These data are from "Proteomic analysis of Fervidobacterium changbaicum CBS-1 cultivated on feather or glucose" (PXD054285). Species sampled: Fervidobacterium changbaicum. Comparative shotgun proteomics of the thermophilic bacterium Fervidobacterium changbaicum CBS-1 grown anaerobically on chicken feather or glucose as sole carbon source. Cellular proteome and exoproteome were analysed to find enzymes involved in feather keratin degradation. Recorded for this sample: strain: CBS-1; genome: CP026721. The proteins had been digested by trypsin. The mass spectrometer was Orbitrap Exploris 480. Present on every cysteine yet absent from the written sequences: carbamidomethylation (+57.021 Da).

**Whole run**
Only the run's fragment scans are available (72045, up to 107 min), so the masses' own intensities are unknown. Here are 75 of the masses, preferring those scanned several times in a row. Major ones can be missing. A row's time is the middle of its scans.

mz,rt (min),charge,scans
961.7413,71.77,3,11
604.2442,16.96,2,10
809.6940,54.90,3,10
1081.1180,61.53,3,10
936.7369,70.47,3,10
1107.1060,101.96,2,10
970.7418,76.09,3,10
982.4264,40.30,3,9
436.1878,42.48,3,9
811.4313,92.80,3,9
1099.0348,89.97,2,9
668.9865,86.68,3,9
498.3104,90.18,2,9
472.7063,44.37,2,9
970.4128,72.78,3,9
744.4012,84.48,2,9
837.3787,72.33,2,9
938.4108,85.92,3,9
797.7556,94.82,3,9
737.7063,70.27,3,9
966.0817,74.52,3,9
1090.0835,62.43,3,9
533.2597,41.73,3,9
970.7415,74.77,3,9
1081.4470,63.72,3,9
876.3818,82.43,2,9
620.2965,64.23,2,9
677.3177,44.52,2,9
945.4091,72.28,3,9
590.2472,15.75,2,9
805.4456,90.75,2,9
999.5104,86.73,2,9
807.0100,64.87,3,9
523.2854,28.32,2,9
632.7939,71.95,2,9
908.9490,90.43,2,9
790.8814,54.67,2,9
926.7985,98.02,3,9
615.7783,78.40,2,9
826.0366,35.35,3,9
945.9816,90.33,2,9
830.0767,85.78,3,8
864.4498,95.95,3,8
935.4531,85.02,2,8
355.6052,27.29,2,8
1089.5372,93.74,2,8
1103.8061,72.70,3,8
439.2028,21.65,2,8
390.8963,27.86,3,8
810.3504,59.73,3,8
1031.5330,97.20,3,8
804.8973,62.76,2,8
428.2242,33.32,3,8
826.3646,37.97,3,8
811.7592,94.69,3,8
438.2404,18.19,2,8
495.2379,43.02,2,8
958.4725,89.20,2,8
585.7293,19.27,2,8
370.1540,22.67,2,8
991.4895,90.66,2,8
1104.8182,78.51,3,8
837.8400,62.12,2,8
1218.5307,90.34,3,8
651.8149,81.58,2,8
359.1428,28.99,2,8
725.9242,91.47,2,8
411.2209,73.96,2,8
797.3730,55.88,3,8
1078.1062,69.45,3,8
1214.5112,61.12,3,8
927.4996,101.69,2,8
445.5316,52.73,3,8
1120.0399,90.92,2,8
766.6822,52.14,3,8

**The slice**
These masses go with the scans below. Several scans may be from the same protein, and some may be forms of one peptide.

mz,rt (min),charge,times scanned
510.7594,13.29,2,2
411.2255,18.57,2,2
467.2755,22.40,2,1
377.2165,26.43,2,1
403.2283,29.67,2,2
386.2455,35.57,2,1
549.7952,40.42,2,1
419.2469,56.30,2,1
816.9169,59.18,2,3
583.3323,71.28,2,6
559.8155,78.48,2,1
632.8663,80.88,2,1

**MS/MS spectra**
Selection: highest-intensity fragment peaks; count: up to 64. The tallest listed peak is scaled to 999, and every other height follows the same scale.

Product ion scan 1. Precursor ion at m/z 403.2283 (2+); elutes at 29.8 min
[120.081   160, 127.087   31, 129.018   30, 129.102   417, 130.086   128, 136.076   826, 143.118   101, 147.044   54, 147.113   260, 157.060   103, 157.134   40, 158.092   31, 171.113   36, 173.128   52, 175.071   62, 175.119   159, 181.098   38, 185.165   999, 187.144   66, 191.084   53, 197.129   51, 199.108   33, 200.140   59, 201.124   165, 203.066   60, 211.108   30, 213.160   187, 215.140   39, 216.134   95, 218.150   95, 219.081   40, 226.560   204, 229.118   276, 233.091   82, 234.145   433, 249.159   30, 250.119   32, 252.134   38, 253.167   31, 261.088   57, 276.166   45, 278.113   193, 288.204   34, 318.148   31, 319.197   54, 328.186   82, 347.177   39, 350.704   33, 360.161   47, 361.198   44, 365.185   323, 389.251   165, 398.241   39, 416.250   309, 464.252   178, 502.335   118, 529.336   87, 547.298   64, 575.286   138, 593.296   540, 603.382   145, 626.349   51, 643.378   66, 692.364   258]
Best candidate: LVEVMSK
Confidence in the match: 0.99
Fragment annotation: {"129.102": "y1-H2O", "130.086": "y1-NH3", "147.113": "y1", "185.165": "a2", "191.084": "int. MS-CO", "201.124": "int. VE-CO", "211.108": "int. VE-H2O", "213.160": "b2", "216.134": "y2-H2O", "219.081": "int. MS", "229.118": "int. VE", "234.145": "y2", "318.148": "int. VMS", "328.186": "int. VEV", "347.177": "y3-H2O", "360.161": "int. EVM", "365.185": "y3", "464.252": "y4", "575.286": "y5-H2O", "593.296": "y5", "692.364": "y6"}

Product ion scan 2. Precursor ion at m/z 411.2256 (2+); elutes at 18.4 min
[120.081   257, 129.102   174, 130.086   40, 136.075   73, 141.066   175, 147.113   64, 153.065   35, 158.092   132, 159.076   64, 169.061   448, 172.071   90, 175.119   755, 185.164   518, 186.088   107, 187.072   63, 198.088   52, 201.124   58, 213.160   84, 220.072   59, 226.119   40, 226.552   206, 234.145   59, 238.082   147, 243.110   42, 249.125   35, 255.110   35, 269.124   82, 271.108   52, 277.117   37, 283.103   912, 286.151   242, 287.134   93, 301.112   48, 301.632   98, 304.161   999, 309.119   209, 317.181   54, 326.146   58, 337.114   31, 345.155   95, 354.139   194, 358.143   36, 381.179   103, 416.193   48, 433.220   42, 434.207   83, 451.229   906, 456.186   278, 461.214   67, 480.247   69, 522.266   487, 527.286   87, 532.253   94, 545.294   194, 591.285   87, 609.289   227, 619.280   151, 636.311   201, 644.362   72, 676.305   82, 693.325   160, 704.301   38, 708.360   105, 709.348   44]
Compared with scan 1, the neutral mass is about 15.99 Da heavier. Recurring here: that scan's b2, y1 and y2. Shifted by that mass: scan 1's y3 to 381.179, y4 to 480.247, y5 to 609.289, y6 to 708.360.
Best candidate: LVEVM[Oxidation]SK
Confidence in the match: 0.90
Fragment annotation: {"129.102": "y1-H2O", "130.086": "y1-NH3", "147.113": "y1", "185.164": "a2", "213.160": "b2", "234.145": "y2", "317.181": "y3-CH4SO", "381.179": "y3", "480.247": "y4", "545.294": "y5-CH4SO", "591.285": "y5-H2O", "609.289": "y5", "644.362": "y6-CH4SO", "708.360": "y6"}

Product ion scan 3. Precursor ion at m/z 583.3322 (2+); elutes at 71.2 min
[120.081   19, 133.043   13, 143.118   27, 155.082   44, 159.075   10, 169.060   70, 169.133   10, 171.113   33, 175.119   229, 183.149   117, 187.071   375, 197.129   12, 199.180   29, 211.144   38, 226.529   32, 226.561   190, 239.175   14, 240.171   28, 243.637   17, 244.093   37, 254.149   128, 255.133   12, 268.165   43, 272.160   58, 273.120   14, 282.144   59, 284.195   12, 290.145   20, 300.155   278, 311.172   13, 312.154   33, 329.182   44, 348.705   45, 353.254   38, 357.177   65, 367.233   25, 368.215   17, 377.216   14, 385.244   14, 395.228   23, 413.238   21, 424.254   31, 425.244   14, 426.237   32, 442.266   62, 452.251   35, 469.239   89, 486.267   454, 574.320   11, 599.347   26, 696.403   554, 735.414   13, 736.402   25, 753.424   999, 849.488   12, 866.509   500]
Best candidate: EGILGPIPVDR
Confidence in the match: 0.99
Fragment annotation: {"143.118": "int. GI-CO", "155.082": "int. GP", "159.075": "a2", "169.060": "b2-H2O", "169.133": "int. PV-CO", "171.113": "int. GI", "175.119": "y1", "183.149": "int. PI-CO", "187.071": "b2", "197.129": "int. PV", "211.144": "int. PI", "268.165": "int. LGP", "272.160": "a3", "273.120": "y2-NH3", "282.144": "b3-H2O", "284.195": "int. GIL", "290.145": "y2", "300.155": "b3", "312.154": "int. PVD", "348.705": "y6++", "377.216": "y7++", "385.244": "a4", "395.228": "b4-H2O", "413.238": "b4", "425.244": "y8-NH3++", "452.251": "b5-H2O", "469.239": "y4-NH3", "486.267": "y4", "599.347": "y5", "696.403": "y6", "735.414": "y7-H2O", "736.402": "y7-NH3", "753.424": "y7", "849.488": "y8-NH3", "866.509": "y8"}

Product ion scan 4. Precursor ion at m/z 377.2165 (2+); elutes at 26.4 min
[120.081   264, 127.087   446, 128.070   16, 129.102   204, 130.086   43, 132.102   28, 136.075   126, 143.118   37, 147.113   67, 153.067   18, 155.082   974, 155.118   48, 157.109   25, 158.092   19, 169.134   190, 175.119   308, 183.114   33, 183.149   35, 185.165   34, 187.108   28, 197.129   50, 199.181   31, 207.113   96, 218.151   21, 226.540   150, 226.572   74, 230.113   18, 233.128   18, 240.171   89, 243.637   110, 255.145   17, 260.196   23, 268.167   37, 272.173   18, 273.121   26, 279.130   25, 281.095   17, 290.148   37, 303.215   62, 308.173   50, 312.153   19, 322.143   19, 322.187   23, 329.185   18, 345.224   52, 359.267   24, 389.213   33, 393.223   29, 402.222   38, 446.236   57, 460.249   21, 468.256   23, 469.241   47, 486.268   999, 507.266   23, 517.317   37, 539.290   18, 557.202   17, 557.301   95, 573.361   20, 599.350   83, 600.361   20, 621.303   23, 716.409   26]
Against scan 3, this peptide measures about 412.23 Da lighter. Recurring here: that scan's y1, y2, y4 and y5.
Best candidate: GPIPVDR
Confidence in the match: 0.95
Fragment annotation: {"127.087": "a2", "155.082": "b2", "157.109": "y1-H2O", "158.092": "y1-NH3", "169.134": "int. PV-CO", "175.119": "y1", "197.129": "int. PV", "240.171": "a3", "243.637": "y4++", "268.167": "b3", "273.121": "y2-NH3", "290.148": "y2", "389.213": "y3", "468.256": "y4-H2O", "469.241": "y4-NH3", "486.268": "y4", "599.350": "y5"}

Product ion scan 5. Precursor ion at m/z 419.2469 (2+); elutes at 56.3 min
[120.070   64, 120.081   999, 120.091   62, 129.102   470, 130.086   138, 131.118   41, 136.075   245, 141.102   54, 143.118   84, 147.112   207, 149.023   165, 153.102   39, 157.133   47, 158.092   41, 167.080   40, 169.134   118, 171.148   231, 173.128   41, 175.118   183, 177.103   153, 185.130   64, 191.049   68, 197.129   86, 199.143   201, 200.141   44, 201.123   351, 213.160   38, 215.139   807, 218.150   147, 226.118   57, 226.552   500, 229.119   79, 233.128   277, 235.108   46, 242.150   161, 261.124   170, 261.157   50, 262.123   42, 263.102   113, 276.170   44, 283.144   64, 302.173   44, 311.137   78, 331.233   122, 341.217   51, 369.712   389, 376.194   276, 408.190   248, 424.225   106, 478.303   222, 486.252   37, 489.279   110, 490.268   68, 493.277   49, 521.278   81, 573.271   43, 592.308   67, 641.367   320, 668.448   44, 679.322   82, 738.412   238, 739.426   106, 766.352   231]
Best candidate: VPYFLAK
Confidence in the match: 0.99
Fragment annotation: {"120.081": "imm(F)", "129.102": "y1-H2O", "130.086": "y1-NH3", "136.075": "imm(Y)", "147.112": "y1", "169.134": "a2", "197.129": "b2", "200.141": "y2-H2O", "201.123": "y2-NH3", "218.150": "y2", "331.233": "y3", "369.712": "y6++", "408.190": "int. PYF", "424.225": "int. YFL", "478.303": "y4", "521.278": "int. PYFL", "592.308": "int. PYFLA", "641.367": "y5", "738.412": "y6"}

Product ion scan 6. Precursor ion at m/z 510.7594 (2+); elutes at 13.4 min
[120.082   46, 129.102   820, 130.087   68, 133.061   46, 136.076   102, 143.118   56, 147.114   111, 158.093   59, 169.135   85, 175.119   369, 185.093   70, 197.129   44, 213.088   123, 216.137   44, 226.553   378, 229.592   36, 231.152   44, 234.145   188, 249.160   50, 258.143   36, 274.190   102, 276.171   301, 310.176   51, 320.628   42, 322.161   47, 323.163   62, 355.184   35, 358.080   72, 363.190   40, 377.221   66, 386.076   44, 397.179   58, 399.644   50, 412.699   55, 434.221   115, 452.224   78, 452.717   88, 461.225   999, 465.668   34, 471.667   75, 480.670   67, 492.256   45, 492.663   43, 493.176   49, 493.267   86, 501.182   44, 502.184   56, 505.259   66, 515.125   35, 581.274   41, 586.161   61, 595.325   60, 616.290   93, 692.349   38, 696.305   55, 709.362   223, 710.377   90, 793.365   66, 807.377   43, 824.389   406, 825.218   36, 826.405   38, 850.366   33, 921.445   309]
Best candidate: VPDNYREK
Confidence in the match: 0.95
Fragment annotation: {"129.102": "y1-H2O", "130.087": "y1-NH3", "136.076": "imm(Y)", "147.114": "y1", "169.135": "a2", "197.129": "b2", "258.143": "y2-H2O", "355.184": "y5++", "412.699": "y6++", "452.224": "y7-H2O++", "452.717": "y7-NH3++", "461.225": "y7++", "595.325": "y4", "709.362": "y5", "824.389": "y6", "921.445": "y7"}

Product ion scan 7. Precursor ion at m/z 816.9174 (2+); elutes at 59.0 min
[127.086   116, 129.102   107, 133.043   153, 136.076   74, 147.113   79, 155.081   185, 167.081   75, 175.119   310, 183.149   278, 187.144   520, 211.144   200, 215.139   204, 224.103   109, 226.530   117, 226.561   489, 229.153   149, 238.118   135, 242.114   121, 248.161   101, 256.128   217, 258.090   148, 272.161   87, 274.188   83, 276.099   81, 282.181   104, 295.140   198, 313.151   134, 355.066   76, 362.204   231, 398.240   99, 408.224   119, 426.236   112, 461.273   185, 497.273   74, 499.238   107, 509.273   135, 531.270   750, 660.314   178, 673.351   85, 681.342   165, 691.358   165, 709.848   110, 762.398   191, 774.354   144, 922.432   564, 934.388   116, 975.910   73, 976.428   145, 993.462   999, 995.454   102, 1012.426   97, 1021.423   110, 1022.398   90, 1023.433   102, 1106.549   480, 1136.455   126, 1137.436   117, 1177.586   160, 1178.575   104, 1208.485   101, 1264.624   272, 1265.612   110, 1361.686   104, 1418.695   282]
Best candidate: TLGPSALACATEVNTK
Confidence in the match: 0.99
Fragment annotation: {"127.086": "int. GP-CO", "129.102": "y1-H2O", "133.043": "imm(C(cam))", "147.113": "y1", "155.081": "int. GP", "187.144": "a2", "215.139": "b2", "224.103": "int. GPS-H2O", "238.118": "int. PSA-H2O", "242.114": "int. GPS", "248.161": "y2", "256.128": "int. PSA", "272.161": "b3", "313.151": "int. GPSA", "362.204": "y3", "461.273": "y4", "509.273": "b6-H2O", "673.351": "y6-H2O", "681.342": "y13++", "691.358": "y6", "709.848": "y14++", "762.398": "y7", "922.432": "y8", "976.428": "y9-NH3", "993.462": "y9", "1106.549": "y10", "1177.586": "y11", "1264.624": "y12", "1361.686": "y13", "1418.695": "y14"}

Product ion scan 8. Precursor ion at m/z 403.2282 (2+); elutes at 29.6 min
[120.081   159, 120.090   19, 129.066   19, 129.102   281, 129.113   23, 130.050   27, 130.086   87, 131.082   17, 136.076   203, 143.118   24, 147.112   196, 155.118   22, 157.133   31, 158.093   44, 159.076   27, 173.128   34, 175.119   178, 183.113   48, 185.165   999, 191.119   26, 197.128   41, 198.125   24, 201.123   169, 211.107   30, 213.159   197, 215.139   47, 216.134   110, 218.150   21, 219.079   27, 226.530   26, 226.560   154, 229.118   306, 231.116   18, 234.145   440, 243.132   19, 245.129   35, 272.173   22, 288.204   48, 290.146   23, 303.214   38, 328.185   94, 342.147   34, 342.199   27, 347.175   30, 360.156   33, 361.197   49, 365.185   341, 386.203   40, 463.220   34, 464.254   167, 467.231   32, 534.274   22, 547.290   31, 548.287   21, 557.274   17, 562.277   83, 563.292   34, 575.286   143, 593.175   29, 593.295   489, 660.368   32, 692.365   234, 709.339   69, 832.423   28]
The same precursor as scan 1 and at about the same time. Recurring here: that scan's b2, y1, y2, y3, y4, y5 and y6.
Best candidate: LVEVMSK
Confidence in the match: 0.99
Fragment annotation: {"129.102": "y1-H2O", "130.086": "y1-NH3", "147.112": "y1", "185.165": "a2", "201.123": "int. VE-CO", "211.107": "int. VE-H2O", "213.159": "b2", "216.134": "y2-H2O", "219.079": "int. MS", "229.118": "int. VE", "231.116": "int. VM", "234.145": "y2", "328.185": "int. VEV", "342.147": "int. EVM-H2O", "342.199": "b3", "347.175": "y3-H2O", "360.156": "int. EVM", "365.185": "y3", "464.254": "y4", "575.286": "y5-H2O", "593.295": "y5", "692.365": "y6"}

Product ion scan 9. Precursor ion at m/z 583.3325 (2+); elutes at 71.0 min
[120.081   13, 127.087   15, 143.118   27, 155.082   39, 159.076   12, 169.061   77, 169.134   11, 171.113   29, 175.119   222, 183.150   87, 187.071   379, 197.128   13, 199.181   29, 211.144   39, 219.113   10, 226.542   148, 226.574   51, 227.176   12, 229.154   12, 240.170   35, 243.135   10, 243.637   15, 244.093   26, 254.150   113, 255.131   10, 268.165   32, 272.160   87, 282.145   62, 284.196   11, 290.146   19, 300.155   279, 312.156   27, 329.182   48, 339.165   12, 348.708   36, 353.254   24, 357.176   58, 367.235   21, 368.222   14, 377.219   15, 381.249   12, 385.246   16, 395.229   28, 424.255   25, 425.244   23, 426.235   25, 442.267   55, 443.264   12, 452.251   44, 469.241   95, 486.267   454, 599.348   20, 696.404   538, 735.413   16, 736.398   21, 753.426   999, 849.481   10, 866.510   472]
Same precursor as scan 3 and at about the same time. Recurring here: that scan's y2, y4, y5, y6, y6++, y7, y7++ and y8.
Best candidate: EGILGPIPVDR
Confidence in the match: 0.99
Fragment annotation: {"127.087": "int. GP-CO", "143.118": "int. GI-CO", "155.082": "int. GP", "159.076": "a2", "169.061": "b2-H2O", "169.134": "int. PV-CO", "171.113": "int. GI", "175.119": "y1", "183.150": "int. PI-CO", "187.071": "b2", "197.128": "int. PV", "199.181": "int. IL-CO", "211.144": "int. PI", "227.176": "int. IL", "268.165": "int. LGP", "272.160": "a3", "282.145": "b3-H2O", "284.196": "int. GIL", "290.146": "y2", "300.155": "b3", "312.156": "int. PVD", "348.708": "y6++", "377.219": "y7++", "381.249": "int. ILGP", "395.229": "b4-H2O", "425.244": "y8-NH3++", "452.251": "b5-H2O", "469.241": "y4-NH3", "486.267": "y4", "599.348": "y5", "696.404": "y6", "735.413": "y7-H2O", "736.398": "y7-NH3", "753.426": "y7", "849.481": "y8-NH3", "866.510": "y8"}

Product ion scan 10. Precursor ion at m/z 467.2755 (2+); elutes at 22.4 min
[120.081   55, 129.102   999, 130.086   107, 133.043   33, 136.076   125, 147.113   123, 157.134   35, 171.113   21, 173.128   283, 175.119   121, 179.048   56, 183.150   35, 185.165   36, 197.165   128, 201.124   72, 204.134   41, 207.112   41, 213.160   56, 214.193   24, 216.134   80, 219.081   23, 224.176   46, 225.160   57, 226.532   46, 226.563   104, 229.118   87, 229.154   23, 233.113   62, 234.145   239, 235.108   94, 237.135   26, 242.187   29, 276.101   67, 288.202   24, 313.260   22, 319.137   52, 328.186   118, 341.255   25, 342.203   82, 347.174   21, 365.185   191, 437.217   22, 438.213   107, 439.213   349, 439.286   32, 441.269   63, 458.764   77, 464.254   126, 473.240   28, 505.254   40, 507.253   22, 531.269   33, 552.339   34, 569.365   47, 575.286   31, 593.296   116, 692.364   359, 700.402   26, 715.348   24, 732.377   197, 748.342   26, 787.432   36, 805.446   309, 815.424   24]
Relative to scan 1, this peptide measures about 128.09 Da heavier. Recurring here: scan 1's y1, y2, y3, y4, y5 and y6. Shifted by that mass: scan 1's b2 to 341.255 (b3 here).
Best candidate: KLVEVMSK
Confidence in the match: 0.99
Fragment annotation: {"129.102": "y1-H2O", "130.086": "y1-NH3", "147.113": "y1", "214.193": "a2", "216.134": "y2-H2O", "224.176": "b2-H2O", "225.160": "b2-NH3", "234.145": "y2", "242.187": "b2", "313.260": "a3", "328.186": "int. VEV", "341.255": "b3", "342.203": "int. LVE", "347.174": "y3-H2O", "365.185": "y3", "441.269": "int. LVEV", "458.764": "p-NH3++", "464.254": "y4", "552.339": "b5-NH3", "569.365": "b5", "575.286": "y5-H2O", "593.296": "y5", "692.364": "y6", "700.402": "b6", "787.432": "b7", "805.446": "y7"}

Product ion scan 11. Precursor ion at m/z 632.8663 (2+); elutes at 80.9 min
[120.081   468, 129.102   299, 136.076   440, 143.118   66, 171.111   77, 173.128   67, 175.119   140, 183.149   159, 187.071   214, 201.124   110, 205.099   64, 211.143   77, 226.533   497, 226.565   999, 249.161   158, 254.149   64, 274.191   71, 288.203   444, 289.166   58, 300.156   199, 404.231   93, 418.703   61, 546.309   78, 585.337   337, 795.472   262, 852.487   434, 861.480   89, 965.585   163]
Against scan 9, this peptide measures about 99.07 Da heavier. Recurring here: scan 9's b2 and b3. Shifted by that mass: that scan's y1 to 274.191 (y2 here), y4 to 585.337 (y5 here), y6 to 795.472 (y7 here), y7 to 852.487 (y8 here), y8 to 965.585 (y9 here).
Best candidate: EGILGPIPVDRV
Confidence in the match: 0.99
Fragment annotation: {"187.071": "b2", "274.191": "y2", "300.156": "b3", "585.337": "y5", "795.472": "y7", "852.487": "y8", "965.585": "y9"}

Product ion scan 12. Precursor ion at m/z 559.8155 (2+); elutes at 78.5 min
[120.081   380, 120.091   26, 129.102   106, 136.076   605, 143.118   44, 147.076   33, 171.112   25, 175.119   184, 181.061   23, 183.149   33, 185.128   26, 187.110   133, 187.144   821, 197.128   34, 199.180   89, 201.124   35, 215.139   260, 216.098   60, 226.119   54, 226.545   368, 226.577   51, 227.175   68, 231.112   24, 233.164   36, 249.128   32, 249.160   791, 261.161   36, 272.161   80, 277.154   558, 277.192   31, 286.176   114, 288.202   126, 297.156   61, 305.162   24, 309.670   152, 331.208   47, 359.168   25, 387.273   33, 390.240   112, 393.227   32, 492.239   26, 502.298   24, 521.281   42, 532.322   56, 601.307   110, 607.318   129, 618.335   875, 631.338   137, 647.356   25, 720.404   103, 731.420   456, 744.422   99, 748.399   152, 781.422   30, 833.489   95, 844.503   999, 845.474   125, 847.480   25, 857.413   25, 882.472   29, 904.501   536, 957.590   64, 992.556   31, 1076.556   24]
Best candidate: TLGVTDLIMR
Confidence in the match: 0.98
Fragment annotation: {"175.119": "y1", "187.144": "a2", "197.128": "b2-H2O", "215.139": "b2", "272.161": "b3", "532.322": "y4", "647.356": "y5", "748.399": "y6", "847.480": "y7", "904.501": "y8"}

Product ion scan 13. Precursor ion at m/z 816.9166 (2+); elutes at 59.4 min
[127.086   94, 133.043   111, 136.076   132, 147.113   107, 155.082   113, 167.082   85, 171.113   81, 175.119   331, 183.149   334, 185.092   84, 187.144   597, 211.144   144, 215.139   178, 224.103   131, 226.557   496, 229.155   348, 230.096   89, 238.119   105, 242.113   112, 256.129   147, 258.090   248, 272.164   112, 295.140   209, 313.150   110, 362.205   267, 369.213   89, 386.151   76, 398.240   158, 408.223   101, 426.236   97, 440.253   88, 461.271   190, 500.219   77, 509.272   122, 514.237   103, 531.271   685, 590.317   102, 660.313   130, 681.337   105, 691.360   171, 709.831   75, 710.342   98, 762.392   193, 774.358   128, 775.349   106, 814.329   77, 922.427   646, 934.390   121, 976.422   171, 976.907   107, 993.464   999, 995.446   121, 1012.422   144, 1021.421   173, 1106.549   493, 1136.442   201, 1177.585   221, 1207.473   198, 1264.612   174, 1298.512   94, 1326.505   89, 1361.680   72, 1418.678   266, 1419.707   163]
Same precursor as scan 7 and at about the same time. The peaks in common include that scan's y8, y9, y10, y11, y12, y13, y13++ and y14.
Best candidate: TLGPSALACATEVNTK
Confidence in the match: 0.99
Fragment annotation: {"127.086": "int. GP-CO", "133.043": "imm(C(cam))", "147.113": "y1", "155.082": "int. GP", "167.082": "int. PS-H2O", "171.113": "int. LG", "185.092": "int. PS", "187.144": "a2", "215.139": "b2", "224.103": "int. GPS-H2O", "238.119": "int. PSA-H2O", "242.113": "int. GPS", "256.129": "int. PSA", "272.164": "b3", "313.150": "int. GPSA", "362.205": "y3", "369.213": "b4", "461.271": "y4", "509.272": "b6-H2O", "590.317": "y5", "681.337": "y13++", "691.360": "y6", "762.392": "y7", "922.427": "y8", "976.422": "y9-NH3", "993.464": "y9", "1106.549": "y10", "1177.585": "y11", "1264.612": "y12", "1361.680": "y13", "1418.678": "y14"}

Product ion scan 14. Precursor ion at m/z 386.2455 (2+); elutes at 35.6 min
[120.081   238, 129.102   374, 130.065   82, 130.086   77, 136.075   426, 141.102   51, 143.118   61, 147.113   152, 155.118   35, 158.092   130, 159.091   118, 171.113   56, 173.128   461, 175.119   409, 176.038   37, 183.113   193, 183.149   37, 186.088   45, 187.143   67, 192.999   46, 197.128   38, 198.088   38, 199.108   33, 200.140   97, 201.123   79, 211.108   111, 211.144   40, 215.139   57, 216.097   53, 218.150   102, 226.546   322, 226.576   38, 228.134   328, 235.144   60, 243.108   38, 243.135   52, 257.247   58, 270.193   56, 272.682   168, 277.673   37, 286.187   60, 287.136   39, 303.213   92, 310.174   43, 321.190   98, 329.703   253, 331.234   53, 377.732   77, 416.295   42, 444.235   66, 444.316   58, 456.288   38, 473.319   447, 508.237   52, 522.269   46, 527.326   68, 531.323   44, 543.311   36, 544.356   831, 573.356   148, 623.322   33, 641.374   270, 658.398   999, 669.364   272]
Best candidate: not identified

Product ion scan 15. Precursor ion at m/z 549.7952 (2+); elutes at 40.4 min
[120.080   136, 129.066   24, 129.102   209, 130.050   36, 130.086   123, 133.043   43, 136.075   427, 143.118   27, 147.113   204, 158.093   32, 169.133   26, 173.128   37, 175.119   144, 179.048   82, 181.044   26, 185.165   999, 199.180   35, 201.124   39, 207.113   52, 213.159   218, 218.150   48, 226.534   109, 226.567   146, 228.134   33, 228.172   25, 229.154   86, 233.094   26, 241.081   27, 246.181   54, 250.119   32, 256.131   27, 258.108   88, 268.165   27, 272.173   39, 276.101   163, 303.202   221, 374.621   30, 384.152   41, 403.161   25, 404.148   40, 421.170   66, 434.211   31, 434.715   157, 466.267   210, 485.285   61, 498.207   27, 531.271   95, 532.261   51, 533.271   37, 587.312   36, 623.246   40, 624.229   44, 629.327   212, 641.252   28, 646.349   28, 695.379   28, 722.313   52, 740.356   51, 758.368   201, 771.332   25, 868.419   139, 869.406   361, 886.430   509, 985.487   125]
Best candidate: LVQEYYGVK
Confidence in the match: 0.99
Fragment annotation: {"129.102": "y1-H2O", "130.086": "y1-NH3", "136.075": "imm(Y)", "147.113": "y1", "185.165": "a2", "213.159": "b2", "228.134": "int. VQ", "228.172": "y2-H2O", "229.154": "y2-NH3", "246.181": "y2", "258.108": "int. QE", "303.202": "y3", "384.152": "int. YYG", "403.161": "int. QEY-H2O", "421.170": "int. QEY", "434.715": "y7-H2O++", "466.267": "y4", "629.327": "y5", "740.356": "y6-H2O", "758.368": "y6", "868.419": "y7-H2O", "869.406": "y7-NH3", "886.430": "y7", "985.487": "y8"}

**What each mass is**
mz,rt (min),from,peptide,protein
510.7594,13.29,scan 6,VPDNYREK,gcvPA
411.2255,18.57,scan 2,LVEVM[Oxidation]SK,gcvPA
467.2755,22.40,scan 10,KLVEVMSK,gcvPA
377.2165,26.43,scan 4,GPIPVDR,gcvPA
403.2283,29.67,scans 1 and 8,LVEVMSK,gcvPA
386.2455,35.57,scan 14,unknown,-
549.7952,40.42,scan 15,LVQEYYGVK,TrkA family potassium uptake protein (A0ABX5QSS8)
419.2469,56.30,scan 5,VPYFLAK,TrkA family potassium uptake protein (A0ABX5QSS8)
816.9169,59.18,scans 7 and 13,TLGPSALACATEVNTK,gcvPA
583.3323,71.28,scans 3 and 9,EGILGPIPVDR,gcvPA
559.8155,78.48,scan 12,TLGVTDLIMR,TrkA family potassium uptake protein (A0ABX5QSS8)
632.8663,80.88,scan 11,EGILGPIPVDRV,gcvPA

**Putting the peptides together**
- Scans 1, 2, 3, 4, 6, 7, 8, 9, 10, 11 and 13: 7 peptides of Probable glycine dehydrogenase (decarboxylating) subunit 1 (gcvPA, A0ABX5QQR5). These scans cover residues 386-393, 400-411, 414-429 and 434-441 of its 441 residues.
- Scans 5, 12 and 15: 3 peptides of TrkA family potassium uptake protein (CBS1_07315, A0ABX5QSS8). These scans cover residues 11-17, 85-93 and 115-124 of its 219 residues.